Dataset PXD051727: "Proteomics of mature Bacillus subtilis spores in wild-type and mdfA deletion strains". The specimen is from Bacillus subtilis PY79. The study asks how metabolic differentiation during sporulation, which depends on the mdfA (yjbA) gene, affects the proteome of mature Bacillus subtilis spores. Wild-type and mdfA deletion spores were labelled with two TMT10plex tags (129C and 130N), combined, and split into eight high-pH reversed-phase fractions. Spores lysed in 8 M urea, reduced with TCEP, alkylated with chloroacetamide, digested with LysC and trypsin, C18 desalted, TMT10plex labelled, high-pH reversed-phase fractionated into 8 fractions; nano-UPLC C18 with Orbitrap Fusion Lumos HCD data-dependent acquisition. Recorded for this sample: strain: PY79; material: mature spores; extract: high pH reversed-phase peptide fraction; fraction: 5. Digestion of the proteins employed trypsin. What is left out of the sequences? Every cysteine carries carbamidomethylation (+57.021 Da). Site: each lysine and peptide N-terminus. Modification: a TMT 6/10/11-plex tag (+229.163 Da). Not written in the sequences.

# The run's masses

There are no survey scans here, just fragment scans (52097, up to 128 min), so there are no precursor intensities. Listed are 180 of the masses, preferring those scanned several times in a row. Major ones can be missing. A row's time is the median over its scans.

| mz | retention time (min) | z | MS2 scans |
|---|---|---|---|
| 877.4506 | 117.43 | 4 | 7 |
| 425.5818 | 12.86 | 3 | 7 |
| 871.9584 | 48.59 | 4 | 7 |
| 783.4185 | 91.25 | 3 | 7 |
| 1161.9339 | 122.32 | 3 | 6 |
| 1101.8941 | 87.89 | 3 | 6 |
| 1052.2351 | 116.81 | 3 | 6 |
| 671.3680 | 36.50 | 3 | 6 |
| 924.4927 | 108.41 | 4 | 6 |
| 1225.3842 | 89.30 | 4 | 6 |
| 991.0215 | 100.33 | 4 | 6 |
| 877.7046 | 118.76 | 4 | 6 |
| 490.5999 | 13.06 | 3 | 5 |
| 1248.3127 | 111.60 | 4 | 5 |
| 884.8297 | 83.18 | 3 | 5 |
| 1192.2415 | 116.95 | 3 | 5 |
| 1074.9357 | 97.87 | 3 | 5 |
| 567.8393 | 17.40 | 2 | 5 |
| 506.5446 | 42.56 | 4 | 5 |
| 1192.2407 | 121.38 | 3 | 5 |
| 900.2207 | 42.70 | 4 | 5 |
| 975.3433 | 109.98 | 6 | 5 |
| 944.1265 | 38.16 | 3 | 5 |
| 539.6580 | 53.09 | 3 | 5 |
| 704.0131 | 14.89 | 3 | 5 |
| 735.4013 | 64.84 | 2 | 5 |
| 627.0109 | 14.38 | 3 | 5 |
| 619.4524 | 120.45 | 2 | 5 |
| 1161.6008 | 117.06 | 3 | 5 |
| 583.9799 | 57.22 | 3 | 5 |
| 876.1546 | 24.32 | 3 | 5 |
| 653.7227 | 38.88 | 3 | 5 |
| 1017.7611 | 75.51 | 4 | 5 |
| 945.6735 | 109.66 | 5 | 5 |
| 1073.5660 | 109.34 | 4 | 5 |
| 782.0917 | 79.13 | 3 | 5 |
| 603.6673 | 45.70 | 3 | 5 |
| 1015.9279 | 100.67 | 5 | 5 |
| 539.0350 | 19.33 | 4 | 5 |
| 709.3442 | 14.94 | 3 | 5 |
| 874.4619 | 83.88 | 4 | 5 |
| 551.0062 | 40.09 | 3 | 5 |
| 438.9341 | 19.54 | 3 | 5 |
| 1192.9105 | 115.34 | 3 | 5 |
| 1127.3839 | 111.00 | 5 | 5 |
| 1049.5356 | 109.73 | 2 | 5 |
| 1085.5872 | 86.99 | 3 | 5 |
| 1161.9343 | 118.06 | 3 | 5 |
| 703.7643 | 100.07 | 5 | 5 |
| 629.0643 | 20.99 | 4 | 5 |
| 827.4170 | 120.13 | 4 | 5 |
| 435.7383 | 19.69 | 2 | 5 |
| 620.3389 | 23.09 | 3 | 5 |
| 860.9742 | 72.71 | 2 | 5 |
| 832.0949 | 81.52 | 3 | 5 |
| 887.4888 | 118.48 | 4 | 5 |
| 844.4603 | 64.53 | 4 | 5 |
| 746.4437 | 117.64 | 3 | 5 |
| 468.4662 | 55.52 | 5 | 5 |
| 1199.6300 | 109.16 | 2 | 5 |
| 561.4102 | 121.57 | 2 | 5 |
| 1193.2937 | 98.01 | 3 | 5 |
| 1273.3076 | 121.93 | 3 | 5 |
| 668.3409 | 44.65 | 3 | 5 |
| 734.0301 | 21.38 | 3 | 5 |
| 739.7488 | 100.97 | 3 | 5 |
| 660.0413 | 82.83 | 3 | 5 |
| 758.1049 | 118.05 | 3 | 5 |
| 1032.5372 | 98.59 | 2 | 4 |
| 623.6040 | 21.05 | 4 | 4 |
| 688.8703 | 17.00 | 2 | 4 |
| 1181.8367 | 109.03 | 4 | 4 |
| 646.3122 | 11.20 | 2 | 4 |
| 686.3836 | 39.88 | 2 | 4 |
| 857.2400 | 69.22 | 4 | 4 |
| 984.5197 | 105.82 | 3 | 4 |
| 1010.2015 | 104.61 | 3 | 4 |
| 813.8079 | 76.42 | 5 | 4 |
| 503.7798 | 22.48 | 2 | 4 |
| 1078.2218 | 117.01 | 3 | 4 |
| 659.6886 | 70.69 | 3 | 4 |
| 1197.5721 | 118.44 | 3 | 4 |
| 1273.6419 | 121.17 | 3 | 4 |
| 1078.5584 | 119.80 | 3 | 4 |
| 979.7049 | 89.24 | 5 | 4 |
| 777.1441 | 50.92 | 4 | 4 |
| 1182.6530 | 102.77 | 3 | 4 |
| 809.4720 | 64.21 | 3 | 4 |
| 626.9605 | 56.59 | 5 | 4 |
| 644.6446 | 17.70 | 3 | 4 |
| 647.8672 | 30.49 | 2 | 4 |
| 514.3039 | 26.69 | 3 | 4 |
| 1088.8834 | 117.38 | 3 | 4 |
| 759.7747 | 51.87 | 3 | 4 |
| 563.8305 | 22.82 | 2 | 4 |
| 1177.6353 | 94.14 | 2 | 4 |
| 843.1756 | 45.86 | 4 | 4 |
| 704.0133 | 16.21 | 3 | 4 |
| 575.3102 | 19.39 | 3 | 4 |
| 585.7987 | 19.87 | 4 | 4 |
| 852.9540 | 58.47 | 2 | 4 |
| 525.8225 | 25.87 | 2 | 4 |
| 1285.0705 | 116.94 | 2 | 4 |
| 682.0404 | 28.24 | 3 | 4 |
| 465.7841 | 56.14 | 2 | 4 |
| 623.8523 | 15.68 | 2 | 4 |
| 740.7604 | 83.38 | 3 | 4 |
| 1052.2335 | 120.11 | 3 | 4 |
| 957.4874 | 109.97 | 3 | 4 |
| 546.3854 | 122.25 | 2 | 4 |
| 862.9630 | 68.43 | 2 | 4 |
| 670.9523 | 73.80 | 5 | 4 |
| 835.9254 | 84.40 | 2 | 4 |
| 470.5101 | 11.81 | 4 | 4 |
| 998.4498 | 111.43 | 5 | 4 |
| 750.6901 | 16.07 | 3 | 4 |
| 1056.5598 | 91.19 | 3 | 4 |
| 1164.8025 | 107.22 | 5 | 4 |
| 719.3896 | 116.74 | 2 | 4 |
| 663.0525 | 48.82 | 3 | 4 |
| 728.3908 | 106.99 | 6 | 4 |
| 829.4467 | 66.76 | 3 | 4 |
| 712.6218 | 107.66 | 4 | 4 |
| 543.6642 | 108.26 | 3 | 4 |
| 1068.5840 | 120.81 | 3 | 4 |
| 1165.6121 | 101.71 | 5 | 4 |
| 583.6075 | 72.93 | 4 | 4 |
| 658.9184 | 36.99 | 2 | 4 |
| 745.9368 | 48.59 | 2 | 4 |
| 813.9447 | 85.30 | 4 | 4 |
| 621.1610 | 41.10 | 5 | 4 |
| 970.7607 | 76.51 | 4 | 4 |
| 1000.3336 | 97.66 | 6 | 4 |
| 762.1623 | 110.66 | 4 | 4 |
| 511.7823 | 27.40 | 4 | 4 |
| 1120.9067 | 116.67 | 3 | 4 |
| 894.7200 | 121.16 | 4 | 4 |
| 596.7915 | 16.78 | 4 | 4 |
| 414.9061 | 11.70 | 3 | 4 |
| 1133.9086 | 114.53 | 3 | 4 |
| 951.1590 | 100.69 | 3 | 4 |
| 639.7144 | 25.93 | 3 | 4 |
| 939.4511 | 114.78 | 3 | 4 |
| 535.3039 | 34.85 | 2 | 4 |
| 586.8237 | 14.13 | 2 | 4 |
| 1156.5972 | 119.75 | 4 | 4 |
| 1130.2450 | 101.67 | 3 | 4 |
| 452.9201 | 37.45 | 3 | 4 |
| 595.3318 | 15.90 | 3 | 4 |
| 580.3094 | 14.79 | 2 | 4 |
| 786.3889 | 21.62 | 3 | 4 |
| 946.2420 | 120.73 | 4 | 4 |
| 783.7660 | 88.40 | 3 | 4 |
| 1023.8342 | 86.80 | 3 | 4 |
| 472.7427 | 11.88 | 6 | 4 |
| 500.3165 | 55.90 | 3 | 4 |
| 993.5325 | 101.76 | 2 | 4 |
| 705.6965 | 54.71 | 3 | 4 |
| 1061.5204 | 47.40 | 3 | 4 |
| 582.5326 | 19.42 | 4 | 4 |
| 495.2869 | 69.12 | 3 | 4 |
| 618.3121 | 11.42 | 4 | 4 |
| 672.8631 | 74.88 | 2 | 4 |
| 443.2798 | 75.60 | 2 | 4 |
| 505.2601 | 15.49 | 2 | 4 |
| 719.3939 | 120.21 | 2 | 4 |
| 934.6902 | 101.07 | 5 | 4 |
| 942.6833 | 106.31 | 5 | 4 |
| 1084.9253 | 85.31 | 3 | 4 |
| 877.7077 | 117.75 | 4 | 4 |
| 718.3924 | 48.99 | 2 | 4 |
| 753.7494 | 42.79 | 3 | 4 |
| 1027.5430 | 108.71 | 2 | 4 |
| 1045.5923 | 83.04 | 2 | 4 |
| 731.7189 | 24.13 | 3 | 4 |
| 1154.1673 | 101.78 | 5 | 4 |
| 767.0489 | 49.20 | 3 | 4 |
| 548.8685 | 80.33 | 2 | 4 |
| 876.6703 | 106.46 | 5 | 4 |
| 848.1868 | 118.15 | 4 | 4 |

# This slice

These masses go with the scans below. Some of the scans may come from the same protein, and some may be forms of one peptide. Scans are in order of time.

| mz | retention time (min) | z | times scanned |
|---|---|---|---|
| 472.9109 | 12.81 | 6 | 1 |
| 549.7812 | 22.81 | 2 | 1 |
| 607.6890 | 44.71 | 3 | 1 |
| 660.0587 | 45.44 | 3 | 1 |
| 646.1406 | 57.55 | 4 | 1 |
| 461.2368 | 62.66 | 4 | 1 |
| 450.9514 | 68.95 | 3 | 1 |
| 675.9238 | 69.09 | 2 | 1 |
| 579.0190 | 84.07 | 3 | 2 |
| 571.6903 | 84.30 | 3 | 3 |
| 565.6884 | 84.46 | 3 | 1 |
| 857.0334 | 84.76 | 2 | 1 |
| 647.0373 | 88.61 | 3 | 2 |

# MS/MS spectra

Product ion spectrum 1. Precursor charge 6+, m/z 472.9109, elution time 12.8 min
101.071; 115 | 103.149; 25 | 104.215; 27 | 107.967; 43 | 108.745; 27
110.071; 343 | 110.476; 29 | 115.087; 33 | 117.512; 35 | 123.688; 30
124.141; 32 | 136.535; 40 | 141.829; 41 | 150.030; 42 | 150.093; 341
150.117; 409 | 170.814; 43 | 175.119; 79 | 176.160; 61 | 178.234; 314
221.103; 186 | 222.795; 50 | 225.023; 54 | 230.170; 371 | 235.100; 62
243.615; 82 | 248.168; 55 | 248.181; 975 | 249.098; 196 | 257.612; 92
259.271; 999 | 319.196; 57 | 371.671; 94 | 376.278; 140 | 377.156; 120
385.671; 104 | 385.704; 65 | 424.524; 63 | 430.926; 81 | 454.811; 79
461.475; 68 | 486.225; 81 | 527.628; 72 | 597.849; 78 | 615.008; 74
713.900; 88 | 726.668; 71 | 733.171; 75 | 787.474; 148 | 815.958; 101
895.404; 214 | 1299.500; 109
Ranked matches: none found

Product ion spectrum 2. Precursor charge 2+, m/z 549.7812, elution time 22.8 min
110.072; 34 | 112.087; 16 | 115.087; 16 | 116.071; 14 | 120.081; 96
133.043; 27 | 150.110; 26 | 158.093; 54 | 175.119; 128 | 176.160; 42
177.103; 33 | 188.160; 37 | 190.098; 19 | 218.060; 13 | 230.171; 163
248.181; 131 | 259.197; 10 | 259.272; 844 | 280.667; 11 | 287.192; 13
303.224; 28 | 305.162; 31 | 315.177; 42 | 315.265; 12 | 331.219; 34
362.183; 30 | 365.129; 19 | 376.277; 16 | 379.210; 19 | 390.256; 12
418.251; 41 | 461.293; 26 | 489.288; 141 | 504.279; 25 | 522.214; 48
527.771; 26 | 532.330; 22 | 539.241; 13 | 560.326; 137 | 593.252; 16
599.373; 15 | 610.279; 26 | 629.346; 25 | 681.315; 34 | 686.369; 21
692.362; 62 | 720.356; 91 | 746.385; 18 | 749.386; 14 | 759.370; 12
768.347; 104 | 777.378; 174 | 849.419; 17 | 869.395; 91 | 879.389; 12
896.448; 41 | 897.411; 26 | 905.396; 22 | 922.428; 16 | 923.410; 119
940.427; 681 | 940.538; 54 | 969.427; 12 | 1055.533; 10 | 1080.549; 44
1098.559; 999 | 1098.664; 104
Ranked matches:
* TSAACGFR (confidence 99%)
Marked peaks: imm(R-17) = 112.09 | imm(F) = 120.08 | imm(C(cam)) = 133.04 | y1-17 = 158.09 | y1 = 175.12 | whole tag = 230.17 | a1 = 303.22 | y2-17 = 305.16 | b1 = 331.22 | y3-17 = 362.18 | internal CGF = 365.13 | y3 = 379.21 | a2 = 390.26 | b2 = 418.25 | a3 = 461.29 | b3 = 489.29 | y4-17 = 522.21 | a4 = 532.33 | y4 = 539.24 | b4 = 560.33 | y5-17 = 593.25 | y5 = 610.28 | y6 = 681.32 | a5 = 692.36 | b5 = 720.36 | a6 = 749.39 | b6-18 = 759.37 | y7 = 768.35 | b6 = 777.38 | parent = 1098.56

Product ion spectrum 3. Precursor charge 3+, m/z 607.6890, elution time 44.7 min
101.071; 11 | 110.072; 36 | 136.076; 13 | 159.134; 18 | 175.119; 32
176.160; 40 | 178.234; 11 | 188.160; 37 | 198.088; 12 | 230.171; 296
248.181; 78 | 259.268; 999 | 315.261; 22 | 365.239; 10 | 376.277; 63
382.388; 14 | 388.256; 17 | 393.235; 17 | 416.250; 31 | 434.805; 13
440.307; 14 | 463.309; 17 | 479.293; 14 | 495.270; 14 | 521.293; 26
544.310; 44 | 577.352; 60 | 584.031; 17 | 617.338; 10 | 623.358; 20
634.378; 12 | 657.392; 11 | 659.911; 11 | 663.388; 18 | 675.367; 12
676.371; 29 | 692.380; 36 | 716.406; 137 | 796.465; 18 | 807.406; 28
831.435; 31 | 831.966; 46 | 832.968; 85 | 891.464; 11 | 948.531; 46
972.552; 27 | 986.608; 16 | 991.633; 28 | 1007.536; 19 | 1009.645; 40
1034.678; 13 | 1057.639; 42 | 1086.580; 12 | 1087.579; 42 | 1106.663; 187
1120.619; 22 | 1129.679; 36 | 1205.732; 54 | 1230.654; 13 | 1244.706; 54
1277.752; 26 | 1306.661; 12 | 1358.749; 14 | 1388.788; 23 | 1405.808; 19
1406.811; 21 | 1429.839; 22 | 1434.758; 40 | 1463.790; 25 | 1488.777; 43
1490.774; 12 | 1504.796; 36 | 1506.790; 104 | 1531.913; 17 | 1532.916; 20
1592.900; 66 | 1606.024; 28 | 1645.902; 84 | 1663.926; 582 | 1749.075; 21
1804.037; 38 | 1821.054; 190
Ranked matches:
* WQIKDDNSK (confidence 90%)
Marked peaks: imm(Q) = 101.07 | whole tag = 230.17 | y1 = 376.28 | a1 = 388.26 | b1 = 416.25 | y2 = 463.31 | b2 = 544.31 | y3 = 577.35 | b3 = 657.39 | y4 = 692.38 | y5 = 807.41 | b5 = 1129.68 | b6 = 1244.71 | y7 = 1277.75 | b7 = 1358.75 | y8-17 = 1388.79 | y8 = 1405.81 | y8 isotope = 1406.81 | parent = 1821.05

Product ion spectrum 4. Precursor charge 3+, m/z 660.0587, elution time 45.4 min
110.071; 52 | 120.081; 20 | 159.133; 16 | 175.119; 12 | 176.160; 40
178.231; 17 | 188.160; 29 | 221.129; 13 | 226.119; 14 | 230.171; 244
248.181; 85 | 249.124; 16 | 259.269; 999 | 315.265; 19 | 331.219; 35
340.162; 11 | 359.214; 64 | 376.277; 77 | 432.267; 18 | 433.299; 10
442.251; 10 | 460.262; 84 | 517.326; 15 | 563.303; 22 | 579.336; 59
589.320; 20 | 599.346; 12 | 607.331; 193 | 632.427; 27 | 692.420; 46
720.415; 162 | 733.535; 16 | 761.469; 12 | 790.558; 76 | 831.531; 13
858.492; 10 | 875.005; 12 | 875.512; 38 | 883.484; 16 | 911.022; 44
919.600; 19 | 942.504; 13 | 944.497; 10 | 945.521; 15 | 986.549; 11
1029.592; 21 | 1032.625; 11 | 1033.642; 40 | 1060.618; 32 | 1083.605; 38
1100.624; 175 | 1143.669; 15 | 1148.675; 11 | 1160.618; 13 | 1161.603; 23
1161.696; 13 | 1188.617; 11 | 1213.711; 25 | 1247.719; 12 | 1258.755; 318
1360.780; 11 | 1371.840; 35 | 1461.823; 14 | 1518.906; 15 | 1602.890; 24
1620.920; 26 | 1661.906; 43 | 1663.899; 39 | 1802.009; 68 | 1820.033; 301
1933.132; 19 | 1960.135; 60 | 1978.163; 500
Ranked matches:
* ETFLPQNEGKK (confidence 99%)
Marked peaks: imm(F) = 120.08 | whole tag = 230.17 | a1 = 331.22 | internal PQN = 340.16 | b1 = 359.21 | y1 = 376.28 | a2 = 432.27 | b2-18 = 442.25 | b2 = 460.26 | y5(2+) = 517.33 | a3 = 579.34 | b3-18 = 589.32 | b3 = 607.33 | a4 = 692.42 | b4 = 720.42 | y2 = 733.54 | y3 = 790.56 | internal PQNEGK = 883.48 | y4 = 919.60 | b6 = 945.52 | y5 = 1033.64 | a8 = 1160.62 | y6 = 1161.70 | b8 = 1188.62 | y7 = 1258.76 | y8 = 1371.84 | y9 = 1518.91 | b10 = 1602.89 | parent = 1978.16

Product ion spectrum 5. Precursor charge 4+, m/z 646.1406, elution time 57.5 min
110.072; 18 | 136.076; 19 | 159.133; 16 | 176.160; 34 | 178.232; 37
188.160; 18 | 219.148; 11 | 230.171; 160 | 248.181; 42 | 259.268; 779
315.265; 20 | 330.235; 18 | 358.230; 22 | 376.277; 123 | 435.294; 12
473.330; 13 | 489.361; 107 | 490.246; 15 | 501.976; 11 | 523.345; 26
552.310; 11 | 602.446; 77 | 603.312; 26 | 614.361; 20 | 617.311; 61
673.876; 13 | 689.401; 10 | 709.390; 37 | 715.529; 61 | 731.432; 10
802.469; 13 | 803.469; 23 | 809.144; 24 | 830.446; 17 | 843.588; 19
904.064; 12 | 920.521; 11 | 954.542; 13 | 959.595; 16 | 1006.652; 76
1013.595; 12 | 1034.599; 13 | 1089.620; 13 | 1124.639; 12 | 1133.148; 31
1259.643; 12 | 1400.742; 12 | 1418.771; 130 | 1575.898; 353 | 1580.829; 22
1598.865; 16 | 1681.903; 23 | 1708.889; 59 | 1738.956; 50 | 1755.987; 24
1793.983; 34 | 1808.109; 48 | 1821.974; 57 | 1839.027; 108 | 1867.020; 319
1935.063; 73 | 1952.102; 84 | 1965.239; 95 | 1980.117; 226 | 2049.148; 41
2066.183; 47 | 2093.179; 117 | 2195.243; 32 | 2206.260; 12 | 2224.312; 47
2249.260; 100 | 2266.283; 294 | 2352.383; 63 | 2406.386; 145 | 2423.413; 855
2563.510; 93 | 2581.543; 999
Ranked matches:
* QSGDKEKDYQLLLK (confidence 99%)
Marked peaks: imm(Y) = 136.08 | whole tag = 230.17 | a1 = 330.24 | b1 = 358.23 | y1 = 376.28 | y2 = 489.36 | b6(2+) = 552.31 | y3 = 602.45 | b4 = 617.31 | y4 = 715.53 | y5 = 843.59 | internal DKEK = 959.60 | y6 = 1006.65 | b8 = 1575.90 | b9 = 1738.96 | a10 = 1839.03 | b10 = 1867.02 | a11 = 1952.10 | y10 = 1965.24 | b11 = 1980.12 | b12 = 2093.18 | b13 = 2206.26 | y13 = 2224.31 | parent = 2581.54

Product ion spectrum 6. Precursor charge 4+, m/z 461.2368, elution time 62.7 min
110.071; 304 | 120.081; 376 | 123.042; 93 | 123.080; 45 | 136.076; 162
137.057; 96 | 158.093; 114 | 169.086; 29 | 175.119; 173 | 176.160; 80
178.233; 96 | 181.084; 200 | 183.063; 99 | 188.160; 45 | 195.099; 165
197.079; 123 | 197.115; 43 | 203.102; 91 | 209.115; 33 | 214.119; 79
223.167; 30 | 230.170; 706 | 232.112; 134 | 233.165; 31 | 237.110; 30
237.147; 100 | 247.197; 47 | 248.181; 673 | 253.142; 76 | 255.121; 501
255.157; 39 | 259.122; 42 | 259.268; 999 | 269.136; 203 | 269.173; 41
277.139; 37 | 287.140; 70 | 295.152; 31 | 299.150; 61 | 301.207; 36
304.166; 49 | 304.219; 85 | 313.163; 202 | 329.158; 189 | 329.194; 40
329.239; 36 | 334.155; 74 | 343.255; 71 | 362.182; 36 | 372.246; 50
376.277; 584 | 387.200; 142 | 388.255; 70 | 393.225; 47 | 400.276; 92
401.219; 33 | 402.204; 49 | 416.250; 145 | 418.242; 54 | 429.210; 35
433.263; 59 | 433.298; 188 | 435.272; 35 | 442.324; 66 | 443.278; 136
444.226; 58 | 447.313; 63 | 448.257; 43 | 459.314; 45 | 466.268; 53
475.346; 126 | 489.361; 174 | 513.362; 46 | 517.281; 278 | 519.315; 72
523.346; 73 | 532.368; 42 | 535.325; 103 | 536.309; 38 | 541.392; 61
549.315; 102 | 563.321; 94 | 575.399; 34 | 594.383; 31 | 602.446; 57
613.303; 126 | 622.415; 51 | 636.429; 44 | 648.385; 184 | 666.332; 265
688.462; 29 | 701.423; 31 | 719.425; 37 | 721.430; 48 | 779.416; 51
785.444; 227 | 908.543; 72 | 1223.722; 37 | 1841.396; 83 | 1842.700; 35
Ranked matches:
* WFENNHHVNFLR (confidence 85%)
* other (confidence 15%)
Marked peaks: imm(H) = 110.07 | imm(F) = 120.08 | y1-17 = 158.09 | y1 = 175.12 | whole tag = 230.17 | a1 = 388.26 | y6(2+) = 393.23 | b1 = 416.25 | y3-17 = 418.24 | y3 = 435.27 | a2 = 535.33 | y4 = 549.32 | b2 = 563.32 | y5 = 648.39 | y6 = 785.44

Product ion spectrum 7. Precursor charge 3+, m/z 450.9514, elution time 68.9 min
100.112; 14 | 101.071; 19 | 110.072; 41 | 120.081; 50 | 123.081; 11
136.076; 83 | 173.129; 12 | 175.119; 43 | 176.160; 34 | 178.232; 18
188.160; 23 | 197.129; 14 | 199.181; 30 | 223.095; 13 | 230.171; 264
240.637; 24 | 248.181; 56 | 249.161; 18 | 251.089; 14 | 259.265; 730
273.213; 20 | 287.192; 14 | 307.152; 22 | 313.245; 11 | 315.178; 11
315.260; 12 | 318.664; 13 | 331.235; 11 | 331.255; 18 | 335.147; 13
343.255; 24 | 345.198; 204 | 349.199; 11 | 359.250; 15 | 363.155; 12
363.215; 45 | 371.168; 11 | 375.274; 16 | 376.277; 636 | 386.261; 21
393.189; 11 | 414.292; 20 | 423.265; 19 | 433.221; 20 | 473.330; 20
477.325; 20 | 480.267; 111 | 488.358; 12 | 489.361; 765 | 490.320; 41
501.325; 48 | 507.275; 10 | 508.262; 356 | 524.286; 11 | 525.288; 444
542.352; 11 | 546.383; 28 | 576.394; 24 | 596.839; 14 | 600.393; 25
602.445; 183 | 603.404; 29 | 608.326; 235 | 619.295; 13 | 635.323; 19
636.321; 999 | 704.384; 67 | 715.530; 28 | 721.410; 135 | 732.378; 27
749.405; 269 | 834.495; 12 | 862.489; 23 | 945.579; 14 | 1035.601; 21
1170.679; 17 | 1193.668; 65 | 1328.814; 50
Compared with scan 5, the neutral mass is about 1230.70 Da lighter. Recurring here: that scan's y1, y2, y3 and y4. Shifted by that mass: scan 5's b8 to 345.20 (b1 here), b9 to 508.26 (b2 here), b10 to 636.32 (b3 here), b11 to 749.41 (b4 here), b12 to 862.49 (b5 here).
Ranked matches:
* DYQLLLK (confidence 90%)
* DYQLILK (confidence 5%)
The I/L forms fit the peaks equally well.
Marked peaks (best match): imm(Q) = 101.07 | imm(Y) = 136.08 | whole tag = 230.17 | b1 = 345.20 | y1-17 = 359.25 | y1 = 376.28 | a2 = 480.27 | y2 = 489.36 | b2 = 508.26 | y3 = 602.45 | a3 = 608.33 | b3-17 = 619.30 | b3 = 636.32 | y4 = 715.53 | a4 = 721.41 | b4-17 = 732.38 | b4 = 749.41 | a5 = 834.50 | b5 = 862.49

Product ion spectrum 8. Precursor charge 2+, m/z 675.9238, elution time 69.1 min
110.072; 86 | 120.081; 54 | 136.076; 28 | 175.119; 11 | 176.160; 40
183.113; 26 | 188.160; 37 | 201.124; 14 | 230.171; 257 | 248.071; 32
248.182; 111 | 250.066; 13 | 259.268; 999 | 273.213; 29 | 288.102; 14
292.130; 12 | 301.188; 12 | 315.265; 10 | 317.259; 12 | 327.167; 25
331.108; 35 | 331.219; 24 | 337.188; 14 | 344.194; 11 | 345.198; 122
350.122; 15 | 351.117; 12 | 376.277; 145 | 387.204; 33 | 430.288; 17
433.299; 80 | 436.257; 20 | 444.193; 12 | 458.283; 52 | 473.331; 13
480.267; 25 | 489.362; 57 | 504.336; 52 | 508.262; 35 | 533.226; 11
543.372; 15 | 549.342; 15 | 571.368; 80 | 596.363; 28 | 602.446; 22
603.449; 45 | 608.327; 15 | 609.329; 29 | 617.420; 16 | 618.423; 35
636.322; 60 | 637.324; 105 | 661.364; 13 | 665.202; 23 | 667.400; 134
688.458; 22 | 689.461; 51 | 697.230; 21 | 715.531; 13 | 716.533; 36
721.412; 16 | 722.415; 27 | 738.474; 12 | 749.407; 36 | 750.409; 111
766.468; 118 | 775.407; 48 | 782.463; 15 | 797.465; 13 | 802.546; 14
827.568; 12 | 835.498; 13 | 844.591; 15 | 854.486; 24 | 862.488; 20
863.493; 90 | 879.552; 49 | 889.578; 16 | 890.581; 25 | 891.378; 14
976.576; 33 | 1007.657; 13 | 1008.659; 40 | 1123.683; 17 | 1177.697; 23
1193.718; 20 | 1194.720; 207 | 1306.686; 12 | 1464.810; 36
Same neutral mass as scan 7, in a different charge state and at about the same time. The peaks in common include that scan's b2, b3, b4, b5, y1, y2, y3 and y4.
Ranked matches:
* DYQLLLK (confidence 90%)
* DYQLILK (confidence 5%)
The I/L forms fit the peaks equally well.
Marked peaks (best match): imm(Y) = 136.08 | whole tag = 230.17 | b1 = 345.20 | y1 = 376.28 | a2 = 480.27 | y2 = 489.36 | b2 = 508.26 | y3 = 602.45 | a3 = 608.33 | b3 = 636.32 | y4 = 715.53 | a4 = 721.41 | b4 = 749.41 | b5 = 862.49

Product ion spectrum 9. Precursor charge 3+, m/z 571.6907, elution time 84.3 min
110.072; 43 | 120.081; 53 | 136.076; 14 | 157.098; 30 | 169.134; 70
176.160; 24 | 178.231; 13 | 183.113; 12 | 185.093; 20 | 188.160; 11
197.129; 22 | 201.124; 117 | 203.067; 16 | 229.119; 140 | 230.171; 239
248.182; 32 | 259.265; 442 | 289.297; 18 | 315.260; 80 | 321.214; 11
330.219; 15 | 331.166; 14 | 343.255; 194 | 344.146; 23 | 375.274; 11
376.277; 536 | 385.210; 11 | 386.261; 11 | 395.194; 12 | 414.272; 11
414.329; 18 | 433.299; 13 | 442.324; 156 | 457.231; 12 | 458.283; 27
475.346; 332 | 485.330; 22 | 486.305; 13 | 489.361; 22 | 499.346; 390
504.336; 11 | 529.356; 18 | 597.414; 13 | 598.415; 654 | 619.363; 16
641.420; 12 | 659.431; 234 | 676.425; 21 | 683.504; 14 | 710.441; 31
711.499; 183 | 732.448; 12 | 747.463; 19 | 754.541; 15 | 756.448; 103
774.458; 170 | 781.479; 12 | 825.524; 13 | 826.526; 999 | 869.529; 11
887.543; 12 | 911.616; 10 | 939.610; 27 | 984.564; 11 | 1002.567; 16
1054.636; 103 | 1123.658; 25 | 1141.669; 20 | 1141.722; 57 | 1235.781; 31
Ranked matches:
* IVGVLDIDSPVK (confidence 99%)
Marked peaks: internal VG = 157.10 | internal PV-28 = 169.13 | internal SP = 185.09 | internal PV = 197.13 | internal LD-28 = 201.12 | internal DS = 203.07 | internal LD = 229.12 | whole tag = 230.17 | a1 = 315.26 | y4-18(2+) = 321.21 | y4(2+) = 330.22 | b1 = 343.26 | internal DID = 344.15 | y1 = 376.28 | internal GVLD = 385.21 | a2 = 414.33 | b2 = 442.32 | internal LDID = 457.23 | y2 = 475.35 | b3 = 499.35 | b4 = 598.42 | y4-18 = 641.42 | y4 = 659.43 | a5 = 683.50 | b5 = 711.50 | y5-18 = 756.45 | y5 = 774.46 | b6 = 826.53 | y6-18 = 869.53 | y6 = 887.54 | a7 = 911.62 | b7 = 939.61 | y7-18 = 984.56 | y7 = 1002.57 | b8 = 1054.64 | b9-18 = 1123.66 | b9 = 1141.67

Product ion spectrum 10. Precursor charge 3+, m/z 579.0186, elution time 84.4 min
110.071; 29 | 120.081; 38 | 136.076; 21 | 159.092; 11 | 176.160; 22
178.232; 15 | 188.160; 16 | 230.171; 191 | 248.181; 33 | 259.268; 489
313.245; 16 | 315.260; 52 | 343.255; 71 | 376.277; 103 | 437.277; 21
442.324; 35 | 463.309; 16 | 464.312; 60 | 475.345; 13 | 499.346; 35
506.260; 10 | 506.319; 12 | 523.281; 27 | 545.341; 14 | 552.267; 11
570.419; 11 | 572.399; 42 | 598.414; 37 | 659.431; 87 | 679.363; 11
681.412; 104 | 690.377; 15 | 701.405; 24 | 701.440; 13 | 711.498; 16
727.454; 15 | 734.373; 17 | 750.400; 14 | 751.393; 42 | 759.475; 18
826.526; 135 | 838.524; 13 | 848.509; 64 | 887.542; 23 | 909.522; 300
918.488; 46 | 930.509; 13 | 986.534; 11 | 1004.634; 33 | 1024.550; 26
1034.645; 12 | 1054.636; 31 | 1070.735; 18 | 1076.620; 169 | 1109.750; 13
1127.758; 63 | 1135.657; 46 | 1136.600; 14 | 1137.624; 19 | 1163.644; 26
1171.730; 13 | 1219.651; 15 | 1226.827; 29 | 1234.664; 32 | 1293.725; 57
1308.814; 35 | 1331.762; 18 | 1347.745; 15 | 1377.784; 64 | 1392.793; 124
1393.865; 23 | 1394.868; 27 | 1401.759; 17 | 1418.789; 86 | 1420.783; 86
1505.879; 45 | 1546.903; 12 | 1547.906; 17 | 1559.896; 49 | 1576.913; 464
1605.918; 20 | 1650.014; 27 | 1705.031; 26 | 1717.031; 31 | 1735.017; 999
Relative to scan 9, this peptide measures about 21.98 Da heavier. The peaks in common include that scan's b2, b3, b4, b5, b6, y1, y2 and y4. Shifted by that mass: that scan's b8 to 1076.62, b9 to 1163.64, y6 to 909.52, y7 to 1024.55.
Ranked matches:
* IVGVLDIDSPVK and a sodium ion in place of a proton (+21.982 Da), position not fixed by the fragments (confidence 90%)
Marked peaks: whole tag = 230.17 | a1 = 315.26 | b1 = 343.26 | y1 = 376.28 | b2 = 442.32 | y2 = 475.35 | b3 = 499.35 | a4 = 570.42 | y3 = 572.40 | b4 = 598.41 | y4 = 659.43 | b5 = 711.50 | b6 = 826.53 | y6 = 909.52 | y7 = 1024.55 | b8 = 1076.62 | a9 = 1135.66 | b9 = 1163.64 | y10 = 1293.73 | y11 = 1392.79

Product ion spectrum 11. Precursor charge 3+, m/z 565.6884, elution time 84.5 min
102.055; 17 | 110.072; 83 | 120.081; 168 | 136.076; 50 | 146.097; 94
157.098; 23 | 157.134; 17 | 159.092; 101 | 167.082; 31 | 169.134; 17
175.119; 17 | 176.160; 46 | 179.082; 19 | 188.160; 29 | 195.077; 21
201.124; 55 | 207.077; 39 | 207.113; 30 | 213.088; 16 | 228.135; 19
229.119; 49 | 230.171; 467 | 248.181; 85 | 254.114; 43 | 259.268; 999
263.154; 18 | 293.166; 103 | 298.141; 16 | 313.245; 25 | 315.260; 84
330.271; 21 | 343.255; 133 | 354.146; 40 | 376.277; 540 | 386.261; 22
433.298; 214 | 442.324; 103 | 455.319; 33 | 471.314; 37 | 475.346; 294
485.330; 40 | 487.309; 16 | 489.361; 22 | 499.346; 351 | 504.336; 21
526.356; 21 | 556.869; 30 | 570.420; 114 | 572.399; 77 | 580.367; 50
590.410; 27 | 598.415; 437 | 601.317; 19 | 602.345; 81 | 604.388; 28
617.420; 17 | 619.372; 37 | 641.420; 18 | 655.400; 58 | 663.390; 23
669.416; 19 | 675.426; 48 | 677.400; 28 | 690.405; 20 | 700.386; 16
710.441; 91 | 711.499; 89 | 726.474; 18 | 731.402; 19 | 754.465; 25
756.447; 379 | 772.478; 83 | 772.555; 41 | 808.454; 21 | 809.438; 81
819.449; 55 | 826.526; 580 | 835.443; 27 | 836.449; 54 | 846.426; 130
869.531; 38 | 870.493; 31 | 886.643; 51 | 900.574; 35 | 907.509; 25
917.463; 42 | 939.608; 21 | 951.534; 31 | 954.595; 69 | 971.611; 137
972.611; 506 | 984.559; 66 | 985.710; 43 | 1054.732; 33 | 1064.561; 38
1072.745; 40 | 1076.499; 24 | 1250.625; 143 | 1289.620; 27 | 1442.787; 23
Against scan 9, the neutral mass is about 18.01 Da lighter. Recurring here: scan 9's b2, b3, b4, b5, b6, b7, y1 and y2. Moved by the same mass: that scan's y4 to 641.42, y5 to 756.45, y6 to 869.53, y7 to 984.56.
Ranked matches:
* IVGVLDIDS[-18.0106]PVK (confidence 80%)
* IVGVLDID[-18.0106]SPVK (confidence 5%)
Positional isomers that this scan does not fully resolve.
Marked peaks (best match): whole tag = 230.17 | internal IDS[-18.0106] = 298.14 | a1 = 315.26 | b1 = 343.26 | y1 = 376.28 | b2 = 442.32 | y2 = 475.35 | b3 = 499.35 | a4 = 570.42 | y3 = 572.40 | b4 = 598.42 | y4 = 641.42 | b5 = 711.50 | y5 = 756.45 | b6 = 826.53 | y6 = 869.53 | b7 = 939.61 | y7 = 984.56

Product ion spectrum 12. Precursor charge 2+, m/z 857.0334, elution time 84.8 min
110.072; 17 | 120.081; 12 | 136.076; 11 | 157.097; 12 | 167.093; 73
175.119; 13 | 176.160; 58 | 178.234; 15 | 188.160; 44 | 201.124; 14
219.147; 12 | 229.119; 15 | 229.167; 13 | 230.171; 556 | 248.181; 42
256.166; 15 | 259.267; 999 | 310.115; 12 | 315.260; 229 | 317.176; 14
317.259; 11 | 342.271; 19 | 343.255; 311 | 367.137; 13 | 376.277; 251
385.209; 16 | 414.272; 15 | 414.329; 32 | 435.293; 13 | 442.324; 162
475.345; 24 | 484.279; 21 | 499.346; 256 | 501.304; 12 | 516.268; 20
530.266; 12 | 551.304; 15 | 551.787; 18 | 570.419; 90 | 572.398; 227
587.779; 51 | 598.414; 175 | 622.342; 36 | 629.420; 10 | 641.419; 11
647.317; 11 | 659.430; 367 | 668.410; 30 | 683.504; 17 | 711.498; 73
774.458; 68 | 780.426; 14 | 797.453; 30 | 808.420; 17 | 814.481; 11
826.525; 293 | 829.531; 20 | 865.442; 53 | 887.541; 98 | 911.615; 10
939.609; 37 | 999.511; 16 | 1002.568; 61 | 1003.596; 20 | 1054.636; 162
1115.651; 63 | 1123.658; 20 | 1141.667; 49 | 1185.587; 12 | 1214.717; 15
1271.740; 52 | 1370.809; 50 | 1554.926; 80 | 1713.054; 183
The same neutral mass as scan 9, in a different charge state and at about the same time. Recurring here: that scan's b8, b9, y1, y2, y4, y5, y6 and y7.
Ranked matches:
* IVGVLDIDSPVK (confidence 99%)
Marked peaks: internal VG = 157.10 | internal LD-28 = 201.12 | internal LD = 229.12 | whole tag = 230.17 | internal VGV = 256.17 | a1 = 315.26 | b1 = 343.26 | y1 = 376.28 | internal GVLD = 385.21 | a2 = 414.33 | b2 = 442.32 | y2 = 475.35 | b3 = 499.35 | a4 = 570.42 | y3 = 572.40 | b4 = 598.41 | y4-18 = 641.42 | y4 = 659.43 | a5 = 683.50 | b5 = 711.50 | y5 = 774.46 | b6 = 826.53 | y6 = 887.54 | a7 = 911.62 | b7 = 939.61 | y7 = 1002.57 | b8 = 1054.64 | y8 = 1115.65 | b9-18 = 1123.66 | b9 = 1141.67 | y9 = 1214.72 | y10 = 1271.74 | y11 = 1370.81 | parent = 1713.05

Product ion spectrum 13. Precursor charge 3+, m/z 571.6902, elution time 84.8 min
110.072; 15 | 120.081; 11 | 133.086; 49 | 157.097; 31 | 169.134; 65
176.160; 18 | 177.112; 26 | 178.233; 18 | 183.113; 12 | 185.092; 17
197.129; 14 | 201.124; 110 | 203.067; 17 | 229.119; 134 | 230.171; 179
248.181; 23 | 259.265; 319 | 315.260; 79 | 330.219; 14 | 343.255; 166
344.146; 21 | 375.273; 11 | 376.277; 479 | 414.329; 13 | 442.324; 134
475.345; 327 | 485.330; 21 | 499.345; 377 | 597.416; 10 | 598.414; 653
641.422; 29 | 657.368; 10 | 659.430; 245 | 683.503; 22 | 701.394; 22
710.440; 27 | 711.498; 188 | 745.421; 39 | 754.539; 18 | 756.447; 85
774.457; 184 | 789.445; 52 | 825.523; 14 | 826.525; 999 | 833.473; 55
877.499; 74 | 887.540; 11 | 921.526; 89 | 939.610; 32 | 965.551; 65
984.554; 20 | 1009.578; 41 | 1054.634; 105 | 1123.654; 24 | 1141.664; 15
The same precursor as scan 9. The peaks in common include scan 9's b8, b9, y1, y2, y4, y4(2+), y5 and y6.
Ranked matches:
* IVGVLDIDSPVK (confidence 99%)
Marked peaks: internal VG = 157.10 | internal PV-28 = 169.13 | internal SP = 185.09 | internal PV = 197.13 | internal LD-28 = 201.12 | internal DS = 203.07 | internal LD = 229.12 | whole tag = 230.17 | a1 = 315.26 | y4(2+) = 330.22 | b1 = 343.26 | internal DID = 344.15 | y1 = 376.28 | a2 = 414.33 | b2 = 442.32 | y2 = 475.35 | b3 = 499.35 | b4 = 598.41 | y4-18 = 641.42 | y4 = 659.43 | a5 = 683.50 | b5 = 711.50 | y5-18 = 756.45 | y5 = 774.46 | b6 = 826.53 | y6 = 887.54 | b7 = 939.61 | y7-18 = 984.55 | b8 = 1054.63 | b9-18 = 1123.65 | b9 = 1141.66

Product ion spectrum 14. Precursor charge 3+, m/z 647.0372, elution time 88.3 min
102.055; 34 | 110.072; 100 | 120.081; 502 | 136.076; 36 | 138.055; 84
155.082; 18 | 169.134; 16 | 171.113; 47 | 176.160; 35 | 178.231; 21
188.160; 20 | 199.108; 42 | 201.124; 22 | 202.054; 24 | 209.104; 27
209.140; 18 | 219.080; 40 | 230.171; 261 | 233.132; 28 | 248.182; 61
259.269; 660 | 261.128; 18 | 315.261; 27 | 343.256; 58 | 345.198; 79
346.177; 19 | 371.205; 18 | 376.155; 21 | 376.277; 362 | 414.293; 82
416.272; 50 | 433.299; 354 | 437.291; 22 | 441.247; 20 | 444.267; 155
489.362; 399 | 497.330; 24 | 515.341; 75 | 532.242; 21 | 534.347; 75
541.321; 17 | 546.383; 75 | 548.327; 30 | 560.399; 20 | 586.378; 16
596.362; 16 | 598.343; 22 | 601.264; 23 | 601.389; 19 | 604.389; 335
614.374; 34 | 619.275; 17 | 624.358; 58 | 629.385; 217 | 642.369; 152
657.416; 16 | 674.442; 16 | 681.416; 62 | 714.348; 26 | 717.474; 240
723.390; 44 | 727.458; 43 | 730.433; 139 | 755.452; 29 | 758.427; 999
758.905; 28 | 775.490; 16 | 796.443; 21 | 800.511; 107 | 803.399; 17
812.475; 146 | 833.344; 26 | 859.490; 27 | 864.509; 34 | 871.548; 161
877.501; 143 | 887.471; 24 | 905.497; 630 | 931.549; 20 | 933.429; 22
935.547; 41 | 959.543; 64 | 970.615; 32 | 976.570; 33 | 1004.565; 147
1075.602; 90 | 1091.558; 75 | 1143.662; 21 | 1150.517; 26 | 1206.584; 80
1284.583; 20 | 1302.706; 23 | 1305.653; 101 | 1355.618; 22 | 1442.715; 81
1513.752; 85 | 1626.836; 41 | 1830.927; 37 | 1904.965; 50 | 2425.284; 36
Ranked matches:
* LATNEFVAM[+15.9949]LDLK (confidence 99%)
Marked peaks: imm(E) = 102.06 | imm(F) = 120.08 | internal VA = 171.11 | internal AM[+15.9949] = 219.08 | whole tag = 230.17 | internal M[+15.9949]L-28 = 233.13 | internal M[+15.9949]L = 261.13 | a1 = 315.26 | b1 = 343.26 | internal M[+15.9949]LD = 376.16 | y1 = 376.28 | b2 = 414.29 | y2 = 489.36 | b3-18 = 497.33 | b3 = 515.34 | y3-18 = 586.38 | a4 = 601.39 | y3 = 604.39 | b4 = 629.39 | y4 = 717.47 | a5 = 730.43 | b5 = 758.43 | y5-64 = 800.51 | y5 = 864.51 | y6-64 = 871.55 | a6 = 877.50 | b6 = 905.50 | y6 = 935.55 | y7-64 = 970.62 | a7 = 976.57 | b7 = 1004.57 | b8 = 1075.60

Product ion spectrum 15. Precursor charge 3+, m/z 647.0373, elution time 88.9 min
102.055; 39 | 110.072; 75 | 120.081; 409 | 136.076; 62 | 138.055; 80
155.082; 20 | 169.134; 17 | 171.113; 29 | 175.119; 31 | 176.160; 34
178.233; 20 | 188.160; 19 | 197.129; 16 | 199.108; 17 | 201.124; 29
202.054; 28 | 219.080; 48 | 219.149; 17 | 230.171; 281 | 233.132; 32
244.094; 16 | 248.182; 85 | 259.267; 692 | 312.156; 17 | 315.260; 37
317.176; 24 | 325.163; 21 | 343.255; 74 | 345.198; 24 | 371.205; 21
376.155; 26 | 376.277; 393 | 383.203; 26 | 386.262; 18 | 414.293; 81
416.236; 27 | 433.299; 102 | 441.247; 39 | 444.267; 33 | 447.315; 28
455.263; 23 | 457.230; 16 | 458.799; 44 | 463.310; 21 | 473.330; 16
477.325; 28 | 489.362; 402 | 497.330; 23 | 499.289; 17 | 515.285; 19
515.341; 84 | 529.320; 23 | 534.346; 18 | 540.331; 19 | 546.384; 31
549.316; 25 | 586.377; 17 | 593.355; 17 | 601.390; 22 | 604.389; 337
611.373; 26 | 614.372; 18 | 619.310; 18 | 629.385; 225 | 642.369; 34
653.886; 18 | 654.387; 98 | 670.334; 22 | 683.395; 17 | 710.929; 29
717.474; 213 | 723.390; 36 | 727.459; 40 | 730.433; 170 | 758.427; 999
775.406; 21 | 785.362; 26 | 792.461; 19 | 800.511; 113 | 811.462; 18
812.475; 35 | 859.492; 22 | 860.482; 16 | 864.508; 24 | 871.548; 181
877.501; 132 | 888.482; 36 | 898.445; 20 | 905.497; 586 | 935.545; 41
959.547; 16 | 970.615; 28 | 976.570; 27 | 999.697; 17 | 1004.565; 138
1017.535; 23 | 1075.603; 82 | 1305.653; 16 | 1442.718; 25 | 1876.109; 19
Same precursor as scan 14. Recurring here: scan 14's b7, b8, y1, y2, y3, y4, y5 and y6.
Ranked matches:
* LATNEFVAM[+15.9949]LDLK (confidence 99%)
Marked peaks: imm(E) = 102.06 | imm(F) = 120.08 | internal VA = 171.11 | internal AM[+15.9949] = 219.08 | whole tag = 230.17 | internal NE = 244.09 | a1 = 315.26 | b1 = 343.26 | internal M[+15.9949]LD = 376.16 | y1 = 376.28 | b2 = 414.29 | y2 = 489.36 | b3-18 = 497.33 | b3 = 515.34 | y3-18 = 586.38 | a4 = 601.39 | y3 = 604.39 | b4-18 = 611.37 | b4 = 629.39 | y4 = 717.47 | a5 = 730.43 | b5 = 758.43 | y5-64 = 800.51 | y5 = 864.51 | y6-64 = 871.55 | a6 = 877.50 | b6 = 905.50 | y6 = 935.55 | y7-64 = 970.62 | a7 = 976.57 | b7 = 1004.57 | b8 = 1075.60

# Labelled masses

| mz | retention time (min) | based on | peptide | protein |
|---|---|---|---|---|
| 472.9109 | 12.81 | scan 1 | no label | - |
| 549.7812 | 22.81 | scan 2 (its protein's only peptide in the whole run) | TSAACGFR | rsfA (rests on one peptide) |
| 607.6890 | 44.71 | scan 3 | WQIKDDNSK | corA |
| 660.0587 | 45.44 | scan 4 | ETFLPQNEGKK | corA |
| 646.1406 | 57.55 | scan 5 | QSGDKEKDYQLLLK | ytsP |
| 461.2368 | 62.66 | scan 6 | WFENNHHVNFLR | corA |
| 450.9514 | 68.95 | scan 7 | DYQLLLK | ytsP |
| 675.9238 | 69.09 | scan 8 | DYQLLLK | ytsP |
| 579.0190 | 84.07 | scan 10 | IVGVLDIDSPVK plus a sodium ion in place of a proton (+21.982 Da), site not determined | ytsP |
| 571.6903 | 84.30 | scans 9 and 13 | IVGVLDIDSPVK | ytsP |
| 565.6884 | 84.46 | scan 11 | IVGVLDIDS[-18.0106]PVK (site uncertain) | ytsP |
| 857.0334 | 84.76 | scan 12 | IVGVLDIDSPVK | ytsP |
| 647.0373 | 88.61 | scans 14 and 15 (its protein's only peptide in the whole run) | LATNEFVAM[+15.9949]LDLK | nupG (rests on one peptide) |

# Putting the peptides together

- Scans 3, 4 and 6: 3 peptides of Magnesium transport protein CorA (corA, P40948). These scans cover residues 37-48, 146-154 and 186-196 of its 317 residues.
- Scans 5, 7, 8, 9, 10, 11, 12 and 13: 3 peptides of Protein YtsP (ytsP, O34553). These scans cover residues 7-20 and 128-139 of its 163 residues.